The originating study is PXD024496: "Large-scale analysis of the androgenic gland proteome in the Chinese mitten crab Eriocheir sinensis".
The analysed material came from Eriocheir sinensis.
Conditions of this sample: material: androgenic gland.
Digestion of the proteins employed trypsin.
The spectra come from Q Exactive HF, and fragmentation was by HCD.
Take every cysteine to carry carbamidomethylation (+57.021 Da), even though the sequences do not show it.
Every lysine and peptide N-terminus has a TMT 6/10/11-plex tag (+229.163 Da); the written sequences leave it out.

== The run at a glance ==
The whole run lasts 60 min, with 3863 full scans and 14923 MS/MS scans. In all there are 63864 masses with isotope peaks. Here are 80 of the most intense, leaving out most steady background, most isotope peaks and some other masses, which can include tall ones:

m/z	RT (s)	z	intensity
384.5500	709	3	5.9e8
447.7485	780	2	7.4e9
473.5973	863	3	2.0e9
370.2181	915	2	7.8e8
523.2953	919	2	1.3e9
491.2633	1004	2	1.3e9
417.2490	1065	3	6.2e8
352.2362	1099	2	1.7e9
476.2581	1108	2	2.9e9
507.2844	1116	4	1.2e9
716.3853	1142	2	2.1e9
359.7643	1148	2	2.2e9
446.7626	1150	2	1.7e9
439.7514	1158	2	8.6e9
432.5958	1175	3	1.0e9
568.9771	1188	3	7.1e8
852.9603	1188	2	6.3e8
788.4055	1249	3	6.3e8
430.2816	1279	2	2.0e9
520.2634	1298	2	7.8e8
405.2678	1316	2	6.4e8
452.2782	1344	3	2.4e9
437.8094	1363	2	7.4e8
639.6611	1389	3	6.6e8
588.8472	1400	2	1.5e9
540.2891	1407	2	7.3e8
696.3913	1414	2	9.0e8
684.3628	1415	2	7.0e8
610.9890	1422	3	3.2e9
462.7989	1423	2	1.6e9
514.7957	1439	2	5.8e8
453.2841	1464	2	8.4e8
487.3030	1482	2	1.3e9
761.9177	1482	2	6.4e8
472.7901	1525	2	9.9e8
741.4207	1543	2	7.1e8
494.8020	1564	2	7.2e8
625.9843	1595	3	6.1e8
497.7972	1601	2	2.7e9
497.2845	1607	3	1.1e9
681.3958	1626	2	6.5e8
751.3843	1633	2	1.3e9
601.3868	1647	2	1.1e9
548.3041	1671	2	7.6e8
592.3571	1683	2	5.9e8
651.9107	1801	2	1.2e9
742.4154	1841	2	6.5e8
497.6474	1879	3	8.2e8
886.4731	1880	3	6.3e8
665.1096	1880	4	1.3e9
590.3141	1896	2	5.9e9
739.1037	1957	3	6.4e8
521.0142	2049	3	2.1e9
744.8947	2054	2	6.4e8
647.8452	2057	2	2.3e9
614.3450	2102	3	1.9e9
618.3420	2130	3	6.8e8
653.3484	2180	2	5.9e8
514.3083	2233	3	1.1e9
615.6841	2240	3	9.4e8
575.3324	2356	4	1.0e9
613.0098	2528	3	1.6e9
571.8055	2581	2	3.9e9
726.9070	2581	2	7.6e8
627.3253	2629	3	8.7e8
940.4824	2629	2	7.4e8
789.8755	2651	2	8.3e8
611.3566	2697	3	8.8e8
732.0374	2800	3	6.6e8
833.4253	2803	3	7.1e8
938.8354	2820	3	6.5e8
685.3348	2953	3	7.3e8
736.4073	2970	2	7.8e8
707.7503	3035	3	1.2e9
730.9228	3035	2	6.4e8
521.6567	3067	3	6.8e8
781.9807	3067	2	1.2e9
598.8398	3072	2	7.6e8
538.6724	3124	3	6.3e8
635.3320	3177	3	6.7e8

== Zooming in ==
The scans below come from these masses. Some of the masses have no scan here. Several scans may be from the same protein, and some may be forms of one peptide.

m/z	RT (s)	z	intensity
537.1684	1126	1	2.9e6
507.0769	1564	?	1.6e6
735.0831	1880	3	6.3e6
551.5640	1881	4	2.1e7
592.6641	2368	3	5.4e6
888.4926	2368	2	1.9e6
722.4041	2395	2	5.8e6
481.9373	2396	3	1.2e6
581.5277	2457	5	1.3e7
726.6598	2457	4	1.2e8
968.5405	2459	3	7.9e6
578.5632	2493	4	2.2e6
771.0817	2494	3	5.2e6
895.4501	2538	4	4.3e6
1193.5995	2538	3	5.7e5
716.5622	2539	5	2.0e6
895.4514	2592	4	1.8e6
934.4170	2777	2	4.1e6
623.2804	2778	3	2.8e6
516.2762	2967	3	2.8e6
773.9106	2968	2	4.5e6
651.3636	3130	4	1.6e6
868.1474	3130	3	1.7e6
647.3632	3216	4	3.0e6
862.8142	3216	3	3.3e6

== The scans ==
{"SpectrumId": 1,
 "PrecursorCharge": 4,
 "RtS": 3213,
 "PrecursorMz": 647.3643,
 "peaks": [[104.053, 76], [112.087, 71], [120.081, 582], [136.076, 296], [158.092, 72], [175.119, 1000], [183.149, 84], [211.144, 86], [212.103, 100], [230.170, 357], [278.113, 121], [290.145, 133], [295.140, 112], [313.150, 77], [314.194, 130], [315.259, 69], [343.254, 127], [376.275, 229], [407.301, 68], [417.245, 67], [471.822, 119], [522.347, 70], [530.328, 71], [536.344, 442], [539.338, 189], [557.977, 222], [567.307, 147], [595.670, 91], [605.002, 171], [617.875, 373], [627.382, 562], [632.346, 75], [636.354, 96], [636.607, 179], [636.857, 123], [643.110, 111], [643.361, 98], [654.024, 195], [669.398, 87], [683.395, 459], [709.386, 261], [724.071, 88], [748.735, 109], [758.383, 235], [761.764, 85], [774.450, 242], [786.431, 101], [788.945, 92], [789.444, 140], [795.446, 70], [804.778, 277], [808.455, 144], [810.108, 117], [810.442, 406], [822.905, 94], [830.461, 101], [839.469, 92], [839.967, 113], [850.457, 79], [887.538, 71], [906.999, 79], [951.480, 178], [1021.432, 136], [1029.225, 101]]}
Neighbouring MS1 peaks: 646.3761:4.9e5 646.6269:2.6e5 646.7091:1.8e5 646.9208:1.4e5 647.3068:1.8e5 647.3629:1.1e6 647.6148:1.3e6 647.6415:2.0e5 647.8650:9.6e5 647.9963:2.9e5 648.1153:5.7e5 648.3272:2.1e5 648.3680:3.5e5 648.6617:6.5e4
Peptide call: no peptide assigned

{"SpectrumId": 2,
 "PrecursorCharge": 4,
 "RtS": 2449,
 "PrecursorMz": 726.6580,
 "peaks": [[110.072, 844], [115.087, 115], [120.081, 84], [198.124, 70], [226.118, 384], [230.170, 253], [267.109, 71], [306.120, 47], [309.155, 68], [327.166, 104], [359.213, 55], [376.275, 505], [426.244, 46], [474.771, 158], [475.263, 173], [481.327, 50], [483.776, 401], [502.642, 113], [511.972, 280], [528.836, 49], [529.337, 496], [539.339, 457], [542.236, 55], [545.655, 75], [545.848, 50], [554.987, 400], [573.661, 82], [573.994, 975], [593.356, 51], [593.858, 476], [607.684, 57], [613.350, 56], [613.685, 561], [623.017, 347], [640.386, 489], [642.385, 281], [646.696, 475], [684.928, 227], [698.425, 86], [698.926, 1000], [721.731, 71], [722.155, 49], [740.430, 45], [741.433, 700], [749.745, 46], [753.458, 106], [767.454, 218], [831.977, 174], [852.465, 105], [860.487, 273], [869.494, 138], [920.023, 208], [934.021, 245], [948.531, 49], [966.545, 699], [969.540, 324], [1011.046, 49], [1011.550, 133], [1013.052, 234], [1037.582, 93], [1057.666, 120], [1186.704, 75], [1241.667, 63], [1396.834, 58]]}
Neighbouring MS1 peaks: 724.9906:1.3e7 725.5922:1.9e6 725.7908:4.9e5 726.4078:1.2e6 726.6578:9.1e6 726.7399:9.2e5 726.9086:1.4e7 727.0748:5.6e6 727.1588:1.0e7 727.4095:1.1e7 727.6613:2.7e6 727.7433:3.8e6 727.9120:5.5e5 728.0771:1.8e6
Peptide call: ELKLDEPLHEGFAPQTTYK
Conf.: 0.99
Also possible: none
From: Cryptocyanin (A0A0A6ZD98, Eriocheir sinensis)
Assigned peaks:
110.072	imm H
120.081	imm F
198.124	internal-PQ-CO
226.118	internal-PQ
230.170	cleaved tag
267.109	internal-HE
309.155	internal-PQT-H2O
327.166	internal-PQT
359.213	b1
376.275	y1
426.244	y5-H2O 2+
474.771	y6-H2O 2+
475.263	y6-NH3 2+
483.776	y6 2+
511.972	b9 3+
529.337	b5 2+
539.339	y2
554.987	b10 3+
573.994	b11 3+
593.858	b6 2+
623.017	b12 3+
640.386	y3
642.385	b7 2+
646.696	b13 3+
698.926	b8 2+
721.731	b15 3+
722.155	precursor-H2O 4+
741.433	y4
767.454	b9 2+
831.977	b10 2+
852.465	y5-NH3
860.487	b11 2+
869.494	y5
934.021	b12 2+
948.531	y6-H2O
966.545	y6
969.540	b13 2+
1037.582	y7
1057.666	b5
1186.704	b6
1241.667	y9
1396.834	b8

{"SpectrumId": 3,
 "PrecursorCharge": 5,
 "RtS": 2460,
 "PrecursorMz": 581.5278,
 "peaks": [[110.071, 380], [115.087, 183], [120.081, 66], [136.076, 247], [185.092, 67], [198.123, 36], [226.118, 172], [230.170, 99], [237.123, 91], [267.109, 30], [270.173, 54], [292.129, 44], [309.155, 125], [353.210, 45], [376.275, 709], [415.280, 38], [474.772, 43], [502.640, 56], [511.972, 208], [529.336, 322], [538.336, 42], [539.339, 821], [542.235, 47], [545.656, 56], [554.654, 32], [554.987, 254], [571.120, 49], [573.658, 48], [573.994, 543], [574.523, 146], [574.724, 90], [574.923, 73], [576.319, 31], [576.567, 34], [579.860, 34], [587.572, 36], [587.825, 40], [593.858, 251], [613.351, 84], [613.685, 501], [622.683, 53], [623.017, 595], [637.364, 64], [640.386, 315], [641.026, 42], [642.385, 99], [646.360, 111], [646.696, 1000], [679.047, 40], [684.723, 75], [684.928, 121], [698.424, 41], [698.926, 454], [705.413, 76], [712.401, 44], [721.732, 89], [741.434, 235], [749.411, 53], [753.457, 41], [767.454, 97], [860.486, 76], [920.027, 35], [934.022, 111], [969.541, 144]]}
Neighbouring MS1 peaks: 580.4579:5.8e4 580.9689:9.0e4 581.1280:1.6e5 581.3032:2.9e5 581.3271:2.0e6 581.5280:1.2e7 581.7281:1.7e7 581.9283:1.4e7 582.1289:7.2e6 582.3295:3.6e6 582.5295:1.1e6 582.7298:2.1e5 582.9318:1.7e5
Same neutral mass as scan 2, at another charge and at about the same time. Shared peaks include scan 2's b12 3+, b13 2+, b13 3+, b15 3+, y1, y2, y3 and y4.
Peptide call: ELKLDEPLHEGFAPQTTYK
Conf.: 0.99
Also possible: none
From: Cryptocyanin (A0A0A6ZD98, Eriocheir sinensis)
Assigned peaks:
110.071	imm H
120.081	imm F
136.076	imm Y
198.123	internal-PQ-CO
226.118	internal-PQ
230.170	cleaved tag
267.109	internal-HE
270.173	y2 2+
376.275	y1
415.280	b3 2+
474.772	y6-H2O 2+
511.972	b9 3+
529.336	b5 2+
539.339	y2
554.987	b10 3+
573.994	b11 3+
593.858	b6 2+
623.017	b12 3+
640.386	y3
642.385	b7 2+
646.696	b13 3+
679.047	b14 3+
698.926	b8 2+
721.732	b15 3+
741.434	y4
767.454	b9 2+
860.486	b11 2+
934.022	b12 2+
969.541	b13 2+

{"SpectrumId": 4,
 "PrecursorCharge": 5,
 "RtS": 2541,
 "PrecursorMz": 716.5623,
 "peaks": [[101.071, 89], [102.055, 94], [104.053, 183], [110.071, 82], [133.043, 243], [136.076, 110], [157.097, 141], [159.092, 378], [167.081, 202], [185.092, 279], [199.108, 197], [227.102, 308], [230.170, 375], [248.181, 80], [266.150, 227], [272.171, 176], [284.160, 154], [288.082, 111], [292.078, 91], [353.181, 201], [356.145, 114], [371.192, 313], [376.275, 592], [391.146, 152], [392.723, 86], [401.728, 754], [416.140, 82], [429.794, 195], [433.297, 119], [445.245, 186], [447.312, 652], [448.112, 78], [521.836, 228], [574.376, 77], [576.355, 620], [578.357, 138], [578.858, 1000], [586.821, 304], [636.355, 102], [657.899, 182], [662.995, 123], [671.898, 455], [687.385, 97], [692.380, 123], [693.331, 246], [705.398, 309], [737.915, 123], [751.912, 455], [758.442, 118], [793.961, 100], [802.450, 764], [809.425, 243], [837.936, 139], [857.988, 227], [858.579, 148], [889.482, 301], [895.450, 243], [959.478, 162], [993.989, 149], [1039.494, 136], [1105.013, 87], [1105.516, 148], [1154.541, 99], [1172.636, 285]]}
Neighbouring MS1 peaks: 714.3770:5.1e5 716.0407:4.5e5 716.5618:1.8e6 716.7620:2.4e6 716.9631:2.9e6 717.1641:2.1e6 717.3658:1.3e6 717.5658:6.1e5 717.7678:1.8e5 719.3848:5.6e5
Peptide call: KVATPSNWCN(deam)GDQCMVVPSVSPEEAK
Conf.: 0.98
Also possible: none
From: 1-Cys peroxiredoxin (PRX6, C5H3W2, Eriocheir sinensis)
Assigned peaks:
101.071	imm Q
102.055	imm E
104.053	imm M
133.043	imm C(cam)
157.097	internal-PS-CO
159.092	imm W
167.081	internal-PS-H2O
185.092	internal-PS
199.108	internal-TP
227.102	internal-PE
230.170	cleaved tag
266.150	internal-VPS-H2O
284.160	internal-VPS
288.082	internal-N(deam)GD
292.078	internal-CM
356.145	internal-PEE
371.192	internal-PSVS
376.275	y1
391.146	internal-CMV
392.723	y5-H2O 2+
401.728	y5 2+
416.140	internal-N(deam)GDQ
429.794	b4 2+
445.245	y6 2+
447.312	y2
448.112	internal-CN(deam)GD
521.836	b6 2+
576.355	y3
578.858	b7 2+
586.821	y9 2+
636.355	y10 2+
671.898	b8 2+
687.385	y4-H2O
705.398	y4
751.912	b9 2+
802.450	y5
809.425	b10 2+
837.936	b11 2+
858.579	b4
889.482	y6
895.450	b12 2+
959.478	b13 2+
1039.494	b14 2+
1105.013	b15 2+
1105.516	b15 2+ 13C
1154.541	b16 2+
1172.636	y9

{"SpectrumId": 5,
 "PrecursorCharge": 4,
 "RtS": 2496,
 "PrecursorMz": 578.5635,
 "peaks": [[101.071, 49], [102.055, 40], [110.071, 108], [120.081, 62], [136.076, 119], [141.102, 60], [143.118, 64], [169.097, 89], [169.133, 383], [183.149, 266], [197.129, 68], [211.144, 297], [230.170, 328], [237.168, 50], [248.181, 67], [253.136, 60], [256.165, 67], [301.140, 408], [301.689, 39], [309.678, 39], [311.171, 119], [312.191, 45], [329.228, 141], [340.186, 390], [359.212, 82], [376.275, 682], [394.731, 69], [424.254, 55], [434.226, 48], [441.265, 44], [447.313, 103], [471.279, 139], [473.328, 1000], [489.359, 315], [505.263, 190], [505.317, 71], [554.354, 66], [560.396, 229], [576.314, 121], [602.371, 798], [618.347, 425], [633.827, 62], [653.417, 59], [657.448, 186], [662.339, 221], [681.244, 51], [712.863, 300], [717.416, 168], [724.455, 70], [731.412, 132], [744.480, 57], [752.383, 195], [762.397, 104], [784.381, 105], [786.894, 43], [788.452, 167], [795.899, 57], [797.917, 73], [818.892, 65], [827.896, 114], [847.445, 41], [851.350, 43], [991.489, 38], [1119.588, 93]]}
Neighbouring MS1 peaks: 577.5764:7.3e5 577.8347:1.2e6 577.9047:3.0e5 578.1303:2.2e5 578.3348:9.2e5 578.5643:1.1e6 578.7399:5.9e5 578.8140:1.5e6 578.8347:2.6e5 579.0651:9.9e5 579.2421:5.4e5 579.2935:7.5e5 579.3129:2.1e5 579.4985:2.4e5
Peptide call: M(ox)GAIVAVTGDGVNDSPALK with a sodium ion in place of a proton (+21.982 Da); the site is not settled
Conf.: 0.90
Also possible: none
From: Sodium/potassium-transporting ATPase subunit alpha (R4VGQ9, Eriocheir sinensis)
Assigned peaks:
230.170	cleaved tag
329.228	y4 2+
376.275	y1
434.226	b2
441.265	b3-CH4SO
489.359	y2
505.263	b3
560.396	y3
576.314	y9 2+
618.347	b4
633.827	y10 2+
653.417	b5-CH4SO
657.448	y4
662.339	y11 2+
712.863	y12 2+
717.416	b5
724.455	b6-CH4SO
744.480	y5
762.397	y13 2+
788.452	b6
797.917	y14 2+
847.445	y15 2+

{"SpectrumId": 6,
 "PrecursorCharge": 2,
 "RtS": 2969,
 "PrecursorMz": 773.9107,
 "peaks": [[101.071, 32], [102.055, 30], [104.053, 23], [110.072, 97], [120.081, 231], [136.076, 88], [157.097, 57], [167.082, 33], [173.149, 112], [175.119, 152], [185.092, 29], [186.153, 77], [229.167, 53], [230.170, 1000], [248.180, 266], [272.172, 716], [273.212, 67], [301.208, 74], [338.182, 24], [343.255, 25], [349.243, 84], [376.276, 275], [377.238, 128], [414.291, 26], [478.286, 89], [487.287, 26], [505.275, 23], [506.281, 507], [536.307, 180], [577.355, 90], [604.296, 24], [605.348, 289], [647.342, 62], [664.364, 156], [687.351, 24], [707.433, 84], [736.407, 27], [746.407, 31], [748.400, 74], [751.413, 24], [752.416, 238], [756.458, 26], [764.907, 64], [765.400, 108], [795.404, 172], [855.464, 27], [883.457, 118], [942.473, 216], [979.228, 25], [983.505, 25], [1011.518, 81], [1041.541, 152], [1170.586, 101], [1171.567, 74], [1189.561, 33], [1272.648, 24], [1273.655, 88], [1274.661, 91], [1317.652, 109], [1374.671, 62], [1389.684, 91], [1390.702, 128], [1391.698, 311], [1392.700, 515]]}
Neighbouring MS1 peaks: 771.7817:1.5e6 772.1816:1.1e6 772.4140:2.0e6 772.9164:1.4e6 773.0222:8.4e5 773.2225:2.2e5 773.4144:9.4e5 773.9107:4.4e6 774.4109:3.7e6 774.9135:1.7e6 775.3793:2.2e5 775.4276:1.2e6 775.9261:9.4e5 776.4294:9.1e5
Peptide call: FEVFMQCK
Conf.: 0.99
Also possible: none
From: Cryptocyanin (A0A0A6ZD98, Eriocheir sinensis)
Assigned peaks:
101.071	imm Q
102.055	imm E
104.053	imm M
120.081	imm F
230.170	cleaved tag
349.243	a1
376.276	y1
377.238	b1
478.286	a2
506.281	b2
536.307	y2
577.355	a3
605.348	b3
647.342	y3-NH3
664.364	y3
752.416	b4
764.907	precursor-H2O 2+
765.400	precursor-NH3 2+
795.404	y4
855.464	a5
883.457	b5
942.473	y5
1011.518	b6
1041.541	y6
1170.586	y7

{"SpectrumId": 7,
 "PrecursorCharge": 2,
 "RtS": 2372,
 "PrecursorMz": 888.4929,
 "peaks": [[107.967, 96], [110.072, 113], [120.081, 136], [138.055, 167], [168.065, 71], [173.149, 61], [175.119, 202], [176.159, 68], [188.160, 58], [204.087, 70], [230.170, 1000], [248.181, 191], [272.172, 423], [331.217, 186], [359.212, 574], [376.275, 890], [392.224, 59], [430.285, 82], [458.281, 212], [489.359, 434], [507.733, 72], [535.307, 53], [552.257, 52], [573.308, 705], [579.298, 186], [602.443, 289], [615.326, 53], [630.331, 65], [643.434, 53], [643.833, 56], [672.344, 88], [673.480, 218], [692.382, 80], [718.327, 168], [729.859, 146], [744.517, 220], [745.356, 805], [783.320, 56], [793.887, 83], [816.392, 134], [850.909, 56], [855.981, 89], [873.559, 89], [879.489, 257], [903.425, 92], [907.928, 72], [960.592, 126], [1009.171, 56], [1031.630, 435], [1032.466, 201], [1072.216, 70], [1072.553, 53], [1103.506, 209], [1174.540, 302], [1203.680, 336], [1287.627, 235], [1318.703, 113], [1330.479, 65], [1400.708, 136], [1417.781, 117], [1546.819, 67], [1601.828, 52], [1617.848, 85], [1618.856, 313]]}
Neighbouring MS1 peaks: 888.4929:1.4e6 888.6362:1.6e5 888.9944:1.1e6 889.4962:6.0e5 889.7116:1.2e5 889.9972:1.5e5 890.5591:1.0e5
Peptide call: EVN(deam)GDASEAALLK
Conf.: 0.99
Also possible: none
From: Sodium/potassium-transporting ATPase subunit alpha (R4VGQ9, Eriocheir sinensis)
Assigned peaks:
230.170	cleaved tag
331.217	a1
359.212	b1
376.275	y1
430.285	a2
458.281	b2
489.359	y2
573.308	b3
602.443	y3
630.331	b4
673.480	y4
744.517	y5
745.356	b5
816.392	b6
873.559	y6
879.489	precursor-H2O 2+
903.425	b7
960.592	y7
1031.630	y8
1032.466	b8
1103.506	b9
1174.540	b10
1203.680	y10
1287.627	b11
1318.703	y11
1400.708	b12
1417.781	y12

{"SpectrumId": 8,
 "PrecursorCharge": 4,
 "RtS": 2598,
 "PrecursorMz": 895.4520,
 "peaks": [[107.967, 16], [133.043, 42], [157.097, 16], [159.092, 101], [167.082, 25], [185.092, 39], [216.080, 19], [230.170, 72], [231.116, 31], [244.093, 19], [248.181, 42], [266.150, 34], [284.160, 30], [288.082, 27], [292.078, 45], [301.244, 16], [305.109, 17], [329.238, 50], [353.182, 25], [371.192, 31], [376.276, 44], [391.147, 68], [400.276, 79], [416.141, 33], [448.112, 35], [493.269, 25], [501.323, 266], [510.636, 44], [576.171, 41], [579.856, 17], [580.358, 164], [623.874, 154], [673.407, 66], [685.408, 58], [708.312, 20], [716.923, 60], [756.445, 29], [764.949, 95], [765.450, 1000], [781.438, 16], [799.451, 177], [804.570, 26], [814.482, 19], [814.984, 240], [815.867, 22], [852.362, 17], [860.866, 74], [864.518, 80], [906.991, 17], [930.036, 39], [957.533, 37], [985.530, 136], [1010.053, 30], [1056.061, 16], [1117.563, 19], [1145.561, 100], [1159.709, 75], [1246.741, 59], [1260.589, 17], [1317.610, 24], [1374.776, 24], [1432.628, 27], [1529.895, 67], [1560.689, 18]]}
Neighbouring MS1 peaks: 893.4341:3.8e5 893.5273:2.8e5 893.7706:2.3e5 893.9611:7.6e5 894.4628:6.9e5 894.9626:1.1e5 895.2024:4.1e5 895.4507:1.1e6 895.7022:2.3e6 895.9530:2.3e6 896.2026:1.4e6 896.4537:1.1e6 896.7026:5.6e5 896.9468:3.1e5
Peptide call: VATPSNWCN(deam)GDQCMVVPSVSPEEAKK
Conf.: 0.99
Also possible: none
From: 1-Cys peroxiredoxin (PRX6, C5H3W2, Eriocheir sinensis)
Assigned peaks:
133.043	imm C(cam)
157.097	internal-PS-CO
159.092	imm W
167.082	internal-PS-H2O
185.092	internal-PS
230.170	cleaved tag
231.116	internal-MV
244.093	internal-DQ
266.150	internal-VPS-H2O
284.160	internal-VPS
288.082	internal-N(deam)GD
292.078	internal-CM
301.244	a1
329.238	b1
371.192	internal-PSVS
376.276	y1
391.147	internal-CMV
400.276	b2
416.141	internal-N(deam)GDQ
448.112	internal-CN(deam)GD
501.323	b3
510.636	y10 3+
580.358	y6 2+
623.874	y7 2+
673.407	y8 2+
685.408	b5
716.923	y9 2+
756.445	y10-H2O 2+
765.450	y10 2+
781.438	b6-H2O
799.451	b6
804.570	y3
814.984	y11 2+
864.518	y12 2+
930.036	y13 2+
957.533	a7
985.530	b7
1010.053	y14 2+
1117.563	a8
1145.561	b8
1159.709	y6
1246.741	y7
1260.589	b9
1317.610	b10
1432.628	b11
1529.895	y10
1560.689	b12

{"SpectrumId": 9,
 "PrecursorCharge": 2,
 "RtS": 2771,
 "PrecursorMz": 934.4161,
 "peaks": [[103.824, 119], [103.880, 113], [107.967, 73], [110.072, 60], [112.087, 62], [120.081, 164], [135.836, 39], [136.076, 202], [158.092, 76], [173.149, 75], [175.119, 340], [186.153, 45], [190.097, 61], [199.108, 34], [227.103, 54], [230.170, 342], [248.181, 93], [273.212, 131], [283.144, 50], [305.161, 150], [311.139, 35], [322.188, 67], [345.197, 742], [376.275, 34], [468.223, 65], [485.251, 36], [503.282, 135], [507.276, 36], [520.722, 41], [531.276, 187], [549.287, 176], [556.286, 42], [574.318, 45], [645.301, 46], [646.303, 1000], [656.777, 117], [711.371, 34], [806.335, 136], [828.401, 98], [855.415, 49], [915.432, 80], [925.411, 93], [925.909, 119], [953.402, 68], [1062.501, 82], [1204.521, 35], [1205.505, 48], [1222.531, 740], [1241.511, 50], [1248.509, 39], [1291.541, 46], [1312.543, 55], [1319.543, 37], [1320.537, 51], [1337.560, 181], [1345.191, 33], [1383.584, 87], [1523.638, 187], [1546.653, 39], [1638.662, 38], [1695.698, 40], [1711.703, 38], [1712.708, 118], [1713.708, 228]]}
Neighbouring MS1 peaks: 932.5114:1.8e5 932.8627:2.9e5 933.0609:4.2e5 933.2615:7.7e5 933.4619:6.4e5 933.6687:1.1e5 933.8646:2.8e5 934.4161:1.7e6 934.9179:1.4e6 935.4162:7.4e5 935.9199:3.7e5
Peptide call: DWN(deam)CFSSNAAYFR
Conf.: 0.99
Also possible: none
From: Cryptocyanin (A0A0A6ZD98, Eriocheir sinensis)
Assigned peaks:
112.087	imm R-NH3
120.081	imm F
136.076	imm Y
158.092	y1-NH3
175.119	y1
230.170	cleaved tag
283.144	internal-YF-CO
305.161	y2-NH3
311.139	internal-YF
322.188	y2
345.197	b1
468.223	y3-NH3
485.251	y3
503.282	a2
531.276	b2
556.286	y4
646.303	b3
806.335	b4
828.401	y7
915.432	y8
925.411	precursor-H2O 2+
925.909	precursor-NH3 2+
953.402	b5
1062.501	y9
1204.521	y10-H2O
1205.505	y10-NH3
1222.531	y10
1241.511	b8
1312.543	b9
1319.543	y11-H2O
1320.537	y11-NH3
1337.560	y11
1383.584	b10
1523.638	y12
1546.653	b11

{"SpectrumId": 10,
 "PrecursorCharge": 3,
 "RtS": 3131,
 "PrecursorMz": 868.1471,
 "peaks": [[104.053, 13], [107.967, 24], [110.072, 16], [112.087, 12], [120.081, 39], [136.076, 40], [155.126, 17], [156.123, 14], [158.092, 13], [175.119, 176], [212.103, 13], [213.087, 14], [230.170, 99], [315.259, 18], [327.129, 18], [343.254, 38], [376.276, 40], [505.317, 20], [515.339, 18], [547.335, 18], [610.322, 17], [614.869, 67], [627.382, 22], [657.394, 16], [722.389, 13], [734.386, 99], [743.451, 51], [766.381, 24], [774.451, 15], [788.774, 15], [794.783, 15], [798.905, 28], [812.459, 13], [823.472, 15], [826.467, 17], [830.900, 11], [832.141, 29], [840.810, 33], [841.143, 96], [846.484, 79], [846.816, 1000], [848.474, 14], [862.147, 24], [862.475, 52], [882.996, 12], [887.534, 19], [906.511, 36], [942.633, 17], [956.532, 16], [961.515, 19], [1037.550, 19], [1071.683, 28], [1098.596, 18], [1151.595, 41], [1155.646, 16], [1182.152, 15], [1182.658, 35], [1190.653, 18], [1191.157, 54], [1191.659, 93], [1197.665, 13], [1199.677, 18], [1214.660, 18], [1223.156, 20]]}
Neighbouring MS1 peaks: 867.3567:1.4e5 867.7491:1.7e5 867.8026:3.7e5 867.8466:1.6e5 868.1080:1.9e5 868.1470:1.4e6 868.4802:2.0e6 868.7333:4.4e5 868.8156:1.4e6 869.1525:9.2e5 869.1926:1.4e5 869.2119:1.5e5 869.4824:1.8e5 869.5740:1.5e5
Peptide call: ILKEEYM(ox)PNTLFPLLER with a sodium ion in place of a proton (+21.982 Da); the site is not settled
Conf.: 0.90
Also possible: none
From: glutathione transferase (PGDS, I6LWU2, Eriocheir sinensis)
Assigned peaks:
104.053	imm M
112.087	imm R-NH3
120.081	imm F
136.076	imm Y
158.092	y1-NH3
175.119	y1
230.170	cleaved tag
315.259	a1
343.254	b1
547.335	b5 2+
627.382	y5
774.451	y6
798.905	y13-CH4SO 2+
830.900	y13 2+
846.816	precursor-CH4SO 3+
862.147	precursor-H2O 3+
862.475	precursor-NH3 3+
887.534	y7
942.633	b4
1182.658	y10-NH3
1199.677	y10
1214.660	b16 2+

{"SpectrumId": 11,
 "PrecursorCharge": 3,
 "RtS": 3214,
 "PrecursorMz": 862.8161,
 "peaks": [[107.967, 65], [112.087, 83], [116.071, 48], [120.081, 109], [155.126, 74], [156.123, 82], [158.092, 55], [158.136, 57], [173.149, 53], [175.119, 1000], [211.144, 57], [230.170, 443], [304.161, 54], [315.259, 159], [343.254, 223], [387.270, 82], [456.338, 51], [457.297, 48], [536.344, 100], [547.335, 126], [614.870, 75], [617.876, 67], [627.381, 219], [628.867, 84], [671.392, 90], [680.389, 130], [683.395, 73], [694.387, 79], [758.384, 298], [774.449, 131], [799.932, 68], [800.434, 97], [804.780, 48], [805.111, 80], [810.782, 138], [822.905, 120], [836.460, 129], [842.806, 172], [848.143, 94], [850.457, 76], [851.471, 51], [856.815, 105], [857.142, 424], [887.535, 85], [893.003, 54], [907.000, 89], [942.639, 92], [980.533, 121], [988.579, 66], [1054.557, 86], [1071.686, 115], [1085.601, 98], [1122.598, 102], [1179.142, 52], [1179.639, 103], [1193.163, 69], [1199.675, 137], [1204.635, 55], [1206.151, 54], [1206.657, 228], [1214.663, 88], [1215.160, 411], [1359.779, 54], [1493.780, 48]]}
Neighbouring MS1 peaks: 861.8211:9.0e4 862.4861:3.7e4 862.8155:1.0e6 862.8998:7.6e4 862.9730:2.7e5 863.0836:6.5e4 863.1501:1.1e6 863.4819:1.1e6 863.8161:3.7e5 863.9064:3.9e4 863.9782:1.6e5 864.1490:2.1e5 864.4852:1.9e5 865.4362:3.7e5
Relative to scan 10, the neutral mass is about 15.99 Da lighter. Recurring here: that scan's b1, b4, b5 2+, y1, y5, y6, y7 and y10. Shifted by that mass, divided by the ion's charge: scan 10's b16 2+ to 1206.657, y13 2+ to 822.905.
Peptide call: ILKEEYMPNTLFPLLER with a sodium ion in place of a proton (+21.982 Da); the site is not settled
Conf.: 0.90
Also possible: none
From: glutathione transferase (PGDS, I6LWU2, Eriocheir sinensis)
Assigned peaks:
112.087	imm R-NH3
120.081	imm F
158.092	y1-NH3
175.119	y1
211.144	internal-PL
230.170	cleaved tag
304.161	y2
315.259	a1
343.254	b1
456.338	b2
547.335	b5 2+
627.381	y5
628.867	b6 2+
694.387	b7 2+
774.449	y6
799.932	b9 2+
800.434	b9 2+ 13C
822.905	y13 2+
850.457	b10 2+
856.815	precursor-H2O 3+
857.142	precursor-NH3 3+
887.535	y7
907.000	b11 2+
942.639	b4
980.533	b12 2+
988.579	y8
1085.601	b14 2+
1122.598	y16 2+
1199.675	y10
1206.657	b16 2+
1493.780	y12

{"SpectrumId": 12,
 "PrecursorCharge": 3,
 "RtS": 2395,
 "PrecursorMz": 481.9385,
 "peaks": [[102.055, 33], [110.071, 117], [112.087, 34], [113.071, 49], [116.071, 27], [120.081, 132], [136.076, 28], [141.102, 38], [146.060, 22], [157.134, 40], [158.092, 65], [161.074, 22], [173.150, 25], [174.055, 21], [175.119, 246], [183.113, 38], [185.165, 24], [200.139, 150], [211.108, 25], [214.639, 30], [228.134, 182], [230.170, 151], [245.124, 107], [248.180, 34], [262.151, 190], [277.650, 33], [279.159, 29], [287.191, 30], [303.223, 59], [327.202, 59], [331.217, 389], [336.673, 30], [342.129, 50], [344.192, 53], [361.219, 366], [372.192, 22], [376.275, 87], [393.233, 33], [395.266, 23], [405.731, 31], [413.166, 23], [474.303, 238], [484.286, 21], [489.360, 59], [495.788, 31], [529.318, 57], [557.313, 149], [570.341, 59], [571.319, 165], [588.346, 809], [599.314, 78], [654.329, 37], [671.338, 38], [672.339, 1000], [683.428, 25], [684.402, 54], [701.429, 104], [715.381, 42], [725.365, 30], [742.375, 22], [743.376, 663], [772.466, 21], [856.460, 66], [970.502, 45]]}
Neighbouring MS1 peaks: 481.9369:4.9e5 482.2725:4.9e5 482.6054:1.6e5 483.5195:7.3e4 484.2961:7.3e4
Peptide call: TPEDAINLVSR
Conf.: 0.99
Also possible: none
From: Glycogen synthase kinase 3 beta (GSK3beta, A0A1I9P1M5, Eriocheir sinensis)
Assigned peaks:
102.055	imm E
112.087	imm R-NH3
158.092	y1-NH3
175.119	y1
200.139	internal-IN-CO
228.134	internal-IN
230.170	cleaved tag
245.124	y2-NH3
262.151	y2
303.223	a1
327.202	internal-NLV
331.217	b1
342.129	internal-PED
344.192	y3-NH3
361.219	y3
413.166	internal-PEDA
474.303	y4
529.318	a3
557.313	b3
570.341	y5-H2O
571.319	y5-NH3
588.346	y5
654.329	b4-H2O
672.339	b4
684.402	y6-NH3
701.429	y6
715.381	a5
725.365	b5-H2O
743.376	b5
772.466	y7
856.460	b6
970.502	b7

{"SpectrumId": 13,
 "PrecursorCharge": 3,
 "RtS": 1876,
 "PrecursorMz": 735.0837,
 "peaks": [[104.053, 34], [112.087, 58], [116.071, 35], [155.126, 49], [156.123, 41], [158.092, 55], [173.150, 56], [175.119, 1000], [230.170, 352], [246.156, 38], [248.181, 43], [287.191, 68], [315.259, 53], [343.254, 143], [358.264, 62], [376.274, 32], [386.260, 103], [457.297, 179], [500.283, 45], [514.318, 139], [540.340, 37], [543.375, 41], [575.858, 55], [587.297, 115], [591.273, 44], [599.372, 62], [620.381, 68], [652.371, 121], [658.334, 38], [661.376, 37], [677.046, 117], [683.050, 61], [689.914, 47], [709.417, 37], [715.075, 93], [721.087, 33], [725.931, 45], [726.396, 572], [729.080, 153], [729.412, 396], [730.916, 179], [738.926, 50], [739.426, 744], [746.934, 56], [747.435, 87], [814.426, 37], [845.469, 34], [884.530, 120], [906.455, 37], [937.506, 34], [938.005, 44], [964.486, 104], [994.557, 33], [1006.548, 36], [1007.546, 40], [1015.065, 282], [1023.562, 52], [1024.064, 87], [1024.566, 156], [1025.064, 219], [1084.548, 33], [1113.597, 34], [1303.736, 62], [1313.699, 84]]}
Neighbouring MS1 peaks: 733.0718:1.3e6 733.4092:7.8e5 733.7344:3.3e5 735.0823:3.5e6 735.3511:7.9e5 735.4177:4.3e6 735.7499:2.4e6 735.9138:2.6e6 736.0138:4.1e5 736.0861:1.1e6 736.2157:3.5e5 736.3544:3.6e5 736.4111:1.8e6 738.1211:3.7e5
Peptide call: GVQPDKRPFGYPLDR
Conf.: 0.99
Also possible: none
From: Cryptocyanin (A0A0A6ZD98, Eriocheir sinensis)
Assigned peaks:
112.087	imm R-NH3
158.092	y1-NH3
175.119	y1
230.170	cleaved tag
287.191	b1
358.264	a2
386.260	b2
500.283	y4
514.318	b3
620.381	b7 2+
726.396	b5
729.080	precursor-H2O 3+
729.412	precursor-NH3 3+
730.916	y10-NH3 2+
739.426	y10 2+
845.469	y12 2+
964.486	y8
1006.548	b14-NH3 2+
1015.065	b14 2+

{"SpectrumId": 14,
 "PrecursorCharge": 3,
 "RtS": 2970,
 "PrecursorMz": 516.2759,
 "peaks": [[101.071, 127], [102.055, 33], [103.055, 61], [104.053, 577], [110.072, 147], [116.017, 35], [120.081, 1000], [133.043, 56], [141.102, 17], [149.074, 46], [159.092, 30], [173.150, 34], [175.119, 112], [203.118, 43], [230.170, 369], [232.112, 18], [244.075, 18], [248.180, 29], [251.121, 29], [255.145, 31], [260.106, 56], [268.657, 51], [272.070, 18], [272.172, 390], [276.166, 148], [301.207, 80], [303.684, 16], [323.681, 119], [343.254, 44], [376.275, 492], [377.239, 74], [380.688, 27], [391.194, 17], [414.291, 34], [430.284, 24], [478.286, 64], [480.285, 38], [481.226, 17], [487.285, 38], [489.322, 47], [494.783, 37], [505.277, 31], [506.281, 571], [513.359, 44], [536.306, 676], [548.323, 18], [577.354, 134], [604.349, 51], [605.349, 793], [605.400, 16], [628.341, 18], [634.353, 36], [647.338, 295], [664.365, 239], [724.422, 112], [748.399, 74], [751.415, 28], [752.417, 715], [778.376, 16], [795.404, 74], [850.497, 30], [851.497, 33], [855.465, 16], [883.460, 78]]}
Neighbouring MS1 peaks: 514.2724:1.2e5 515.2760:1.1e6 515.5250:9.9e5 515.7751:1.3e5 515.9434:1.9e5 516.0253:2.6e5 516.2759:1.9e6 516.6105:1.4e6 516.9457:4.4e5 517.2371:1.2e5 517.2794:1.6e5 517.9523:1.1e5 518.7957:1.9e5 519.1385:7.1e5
Same neutral mass as scan 6, in a different charge state and at about the same time. Shared peaks include scan 6's b2, b3, b4, b5, y1, y2, y3 and y4.
Peptide call: FEVFMQCK
Conf.: 0.99
Also possible: none
From: Cryptocyanin (A0A0A6ZD98, Eriocheir sinensis)
Assigned peaks:
101.071	imm Q
102.055	imm E
104.053	imm M
120.081	imm F
133.043	imm C(cam)
230.170	cleaved tag
232.112	internal-MQ-CO
260.106	internal-MQ
268.657	y2 2+
376.275	y1
377.239	b1
478.286	a2
506.281	b2
536.306	y2
577.354	a3
605.349	b3
647.338	y3-NH3
664.365	y3
724.422	a4
752.417	b4
778.376	y4-NH3
795.404	y4
855.465	a5
883.460	b5

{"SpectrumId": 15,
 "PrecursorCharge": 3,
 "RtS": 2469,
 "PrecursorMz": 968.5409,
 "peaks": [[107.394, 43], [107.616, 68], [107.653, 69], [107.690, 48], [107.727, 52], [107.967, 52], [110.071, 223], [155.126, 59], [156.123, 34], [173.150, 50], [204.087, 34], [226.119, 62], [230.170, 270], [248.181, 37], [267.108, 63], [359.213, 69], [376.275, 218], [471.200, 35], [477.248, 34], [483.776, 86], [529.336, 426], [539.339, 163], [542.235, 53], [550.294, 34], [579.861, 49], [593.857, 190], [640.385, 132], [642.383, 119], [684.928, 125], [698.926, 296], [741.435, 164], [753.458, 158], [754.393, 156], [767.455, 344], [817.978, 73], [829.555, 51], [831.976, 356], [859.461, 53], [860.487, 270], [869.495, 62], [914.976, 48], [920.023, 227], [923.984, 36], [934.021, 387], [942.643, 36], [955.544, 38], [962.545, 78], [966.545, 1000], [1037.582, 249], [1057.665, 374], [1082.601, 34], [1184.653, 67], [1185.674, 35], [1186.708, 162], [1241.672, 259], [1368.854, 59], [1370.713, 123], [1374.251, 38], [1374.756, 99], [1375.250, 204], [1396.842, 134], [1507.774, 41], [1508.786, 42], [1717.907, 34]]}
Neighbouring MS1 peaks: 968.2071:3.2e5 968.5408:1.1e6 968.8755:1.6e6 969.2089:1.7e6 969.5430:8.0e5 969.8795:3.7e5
The same neutral mass as scan 3, at another charge and at about the same time. Recurring here: scan 3's b8 2+, b9 2+, b11 2+, b12 2+, y1, y2, y3 and y4.
Peptide call: ELKLDEPLHEGFAPQTTYK
Conf.: 0.99
Also possible: none
From: Cryptocyanin (A0A0A6ZD98, Eriocheir sinensis)
Assigned peaks:
110.071	imm H
226.119	internal-PQ
230.170	cleaved tag
267.108	internal-HE
359.213	b1
376.275	y1
471.200	internal-HEGF
477.248	internal-EPLH
483.776	y6 2+
529.336	b5 2+
539.339	y2
593.857	b6 2+
640.385	y3
642.383	b7 2+
698.926	b8 2+
741.435	y4
754.393	y11 2+
767.455	b9 2+
829.555	b3
831.976	b10 2+
859.461	y13 2+
860.487	b11 2+
869.495	y5
914.976	y14-H2O 2+
923.984	y14 2+
934.021	b12 2+
942.643	b4
962.545	precursor-H2O 3+
966.545	y6
1037.582	y7
1057.665	b5
1184.653	y8
1186.708	b6
1241.672	y9
1368.854	a8
1370.713	y10
1396.842	b8
1507.774	y11
1508.786	y11 13C
1717.907	y13

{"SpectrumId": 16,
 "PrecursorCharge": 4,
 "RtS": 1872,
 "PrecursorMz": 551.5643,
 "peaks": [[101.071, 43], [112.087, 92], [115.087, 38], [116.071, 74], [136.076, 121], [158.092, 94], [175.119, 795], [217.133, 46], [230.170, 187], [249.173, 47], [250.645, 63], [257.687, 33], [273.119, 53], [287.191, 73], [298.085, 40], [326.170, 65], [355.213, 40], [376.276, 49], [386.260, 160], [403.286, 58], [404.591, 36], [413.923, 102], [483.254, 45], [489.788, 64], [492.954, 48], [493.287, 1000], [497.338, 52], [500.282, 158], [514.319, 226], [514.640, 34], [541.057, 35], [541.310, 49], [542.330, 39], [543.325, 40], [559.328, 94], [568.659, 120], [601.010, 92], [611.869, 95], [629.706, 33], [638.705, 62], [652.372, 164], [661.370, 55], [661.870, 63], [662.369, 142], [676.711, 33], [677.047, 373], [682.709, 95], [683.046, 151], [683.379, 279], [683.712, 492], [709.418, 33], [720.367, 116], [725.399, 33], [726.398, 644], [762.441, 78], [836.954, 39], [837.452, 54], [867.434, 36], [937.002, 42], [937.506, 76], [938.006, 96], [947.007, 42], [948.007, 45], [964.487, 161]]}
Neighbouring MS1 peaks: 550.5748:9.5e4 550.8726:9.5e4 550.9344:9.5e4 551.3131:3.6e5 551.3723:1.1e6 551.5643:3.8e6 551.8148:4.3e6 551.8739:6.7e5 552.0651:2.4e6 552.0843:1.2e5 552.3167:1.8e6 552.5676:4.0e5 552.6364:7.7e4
The same neutral mass as scan 13, at another charge and at about the same time. Recurring here: scan 13's b1, b2, b3, b5, y1, y4 and y8.
Peptide call: GVQPDKRPFGYPLDR
Conf.: 0.99
Also possible: none
From: Cryptocyanin (A0A0A6ZD98, Eriocheir sinensis)
Assigned peaks:
101.071	imm Q
112.087	imm R-NH3
136.076	imm Y
158.092	y1-NH3
175.119	y1
230.170	cleaved tag
250.645	y4 2+
273.119	y2-NH3
287.191	b1
326.170	internal-PLD
386.260	b2
413.923	b7 3+
483.254	y4-NH3
493.287	y10 3+
500.282	y4
514.319	b3
542.330	b6 2+
568.659	b11 3+
601.010	b12 3+
611.869	b7-NH3 2+
638.705	b13 3+
677.047	b14 3+
720.367	y6
726.398	b5
762.441	b10-NH3 2+
836.954	y12-NH3 2+
837.452	y12-NH3 2+ 13C
867.434	y7
964.487	y8

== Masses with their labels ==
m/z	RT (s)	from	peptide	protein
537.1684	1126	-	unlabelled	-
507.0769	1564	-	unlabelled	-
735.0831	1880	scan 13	GVQPDKRPFGYPLDR	Cryptocyanin (A0A0A6ZD98)
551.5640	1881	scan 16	GVQPDKRPFGYPLDR	Cryptocyanin (A0A0A6ZD98)
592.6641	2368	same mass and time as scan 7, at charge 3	EVN(deam)GDASEAALLK	Sodium/potassium-transporting ATPase subunit alpha (R4VGQ9)
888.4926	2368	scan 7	EVN(deam)GDASEAALLK	Sodium/potassium-transporting ATPase subunit alpha (R4VGQ9)
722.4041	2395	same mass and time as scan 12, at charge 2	TPEDAINLVSR	GSK3beta
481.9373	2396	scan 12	TPEDAINLVSR	GSK3beta
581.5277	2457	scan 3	ELKLDEPLHEGFAPQTTYK	Cryptocyanin (A0A0A6ZD98)
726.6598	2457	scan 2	ELKLDEPLHEGFAPQTTYK	Cryptocyanin (A0A0A6ZD98)
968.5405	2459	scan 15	ELKLDEPLHEGFAPQTTYK	Cryptocyanin (A0A0A6ZD98)
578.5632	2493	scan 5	M(ox)GAIVAVTGDGVNDSPALK + a sodium ion in place of a proton (+21.982 Da) (site open)	Sodium/potassium-transporting ATPase subunit alpha (R4VGQ9)
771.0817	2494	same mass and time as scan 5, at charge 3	M(ox)GAIVAVTGDGVNDSPALK plus a sodium ion in place of a proton (+21.982 Da), site not determined	Sodium/potassium-transporting ATPase subunit alpha (R4VGQ9)
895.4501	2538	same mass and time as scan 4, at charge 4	KVATPSNWCN(deam)GDQCMVVPSVSPEEAK	PRX6
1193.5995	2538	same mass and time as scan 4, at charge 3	KVATPSNWCN(deam)GDQCMVVPSVSPEEAK	PRX6
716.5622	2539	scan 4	KVATPSNWCN(deam)GDQCMVVPSVSPEEAK	PRX6
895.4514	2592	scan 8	VATPSNWCN(deam)GDQCMVVPSVSPEEAKK	PRX6
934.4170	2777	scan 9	DWN(deam)CFSSNAAYFR	Cryptocyanin (A0A0A6ZD98)
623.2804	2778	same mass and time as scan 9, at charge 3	DWN(deam)CFSSNAAYFR	Cryptocyanin (A0A0A6ZD98)
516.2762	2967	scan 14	FEVFMQCK	Cryptocyanin (A0A0A6ZD98)
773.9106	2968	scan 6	FEVFMQCK	Cryptocyanin (A0A0A6ZD98)
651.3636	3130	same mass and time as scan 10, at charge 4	ILKEEYM(ox)PNTLFPLLER + a sodium ion in place of a proton (+21.982 Da) (site open)	PGDS
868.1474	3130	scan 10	ILKEEYM(ox)PNTLFPLLER + a sodium ion in place of a proton (+21.982 Da) (site open)	PGDS
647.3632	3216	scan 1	unlabelled	-
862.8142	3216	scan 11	ILKEEYMPNTLFPLLER plus a sodium ion in place of a proton (+21.982 Da), site not determined	PGDS

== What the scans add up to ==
- Scans 2, 3, 6, 9, 13, 14, 15 and 16: 4 peptides of Cryptocyanin (A0A0A6ZD98, Eriocheir sinensis). These scans cover residues 111-131, 270-288 and 631-645 of its 678 residues.
- Scans 4 and 8: 2 peptides of 1-Cys peroxiredoxin (PRX6, C5H3W2, Eriocheir sinensis). These scans cover residues 169-195 of its 219 residues.
- Scans 5 and 7: 2 peptides of Sodium/potassium-transporting ATPase subunit alpha (R4VGQ9, Eriocheir sinensis). These scans cover residues 460-472 and 722-740 of its 1037 residues.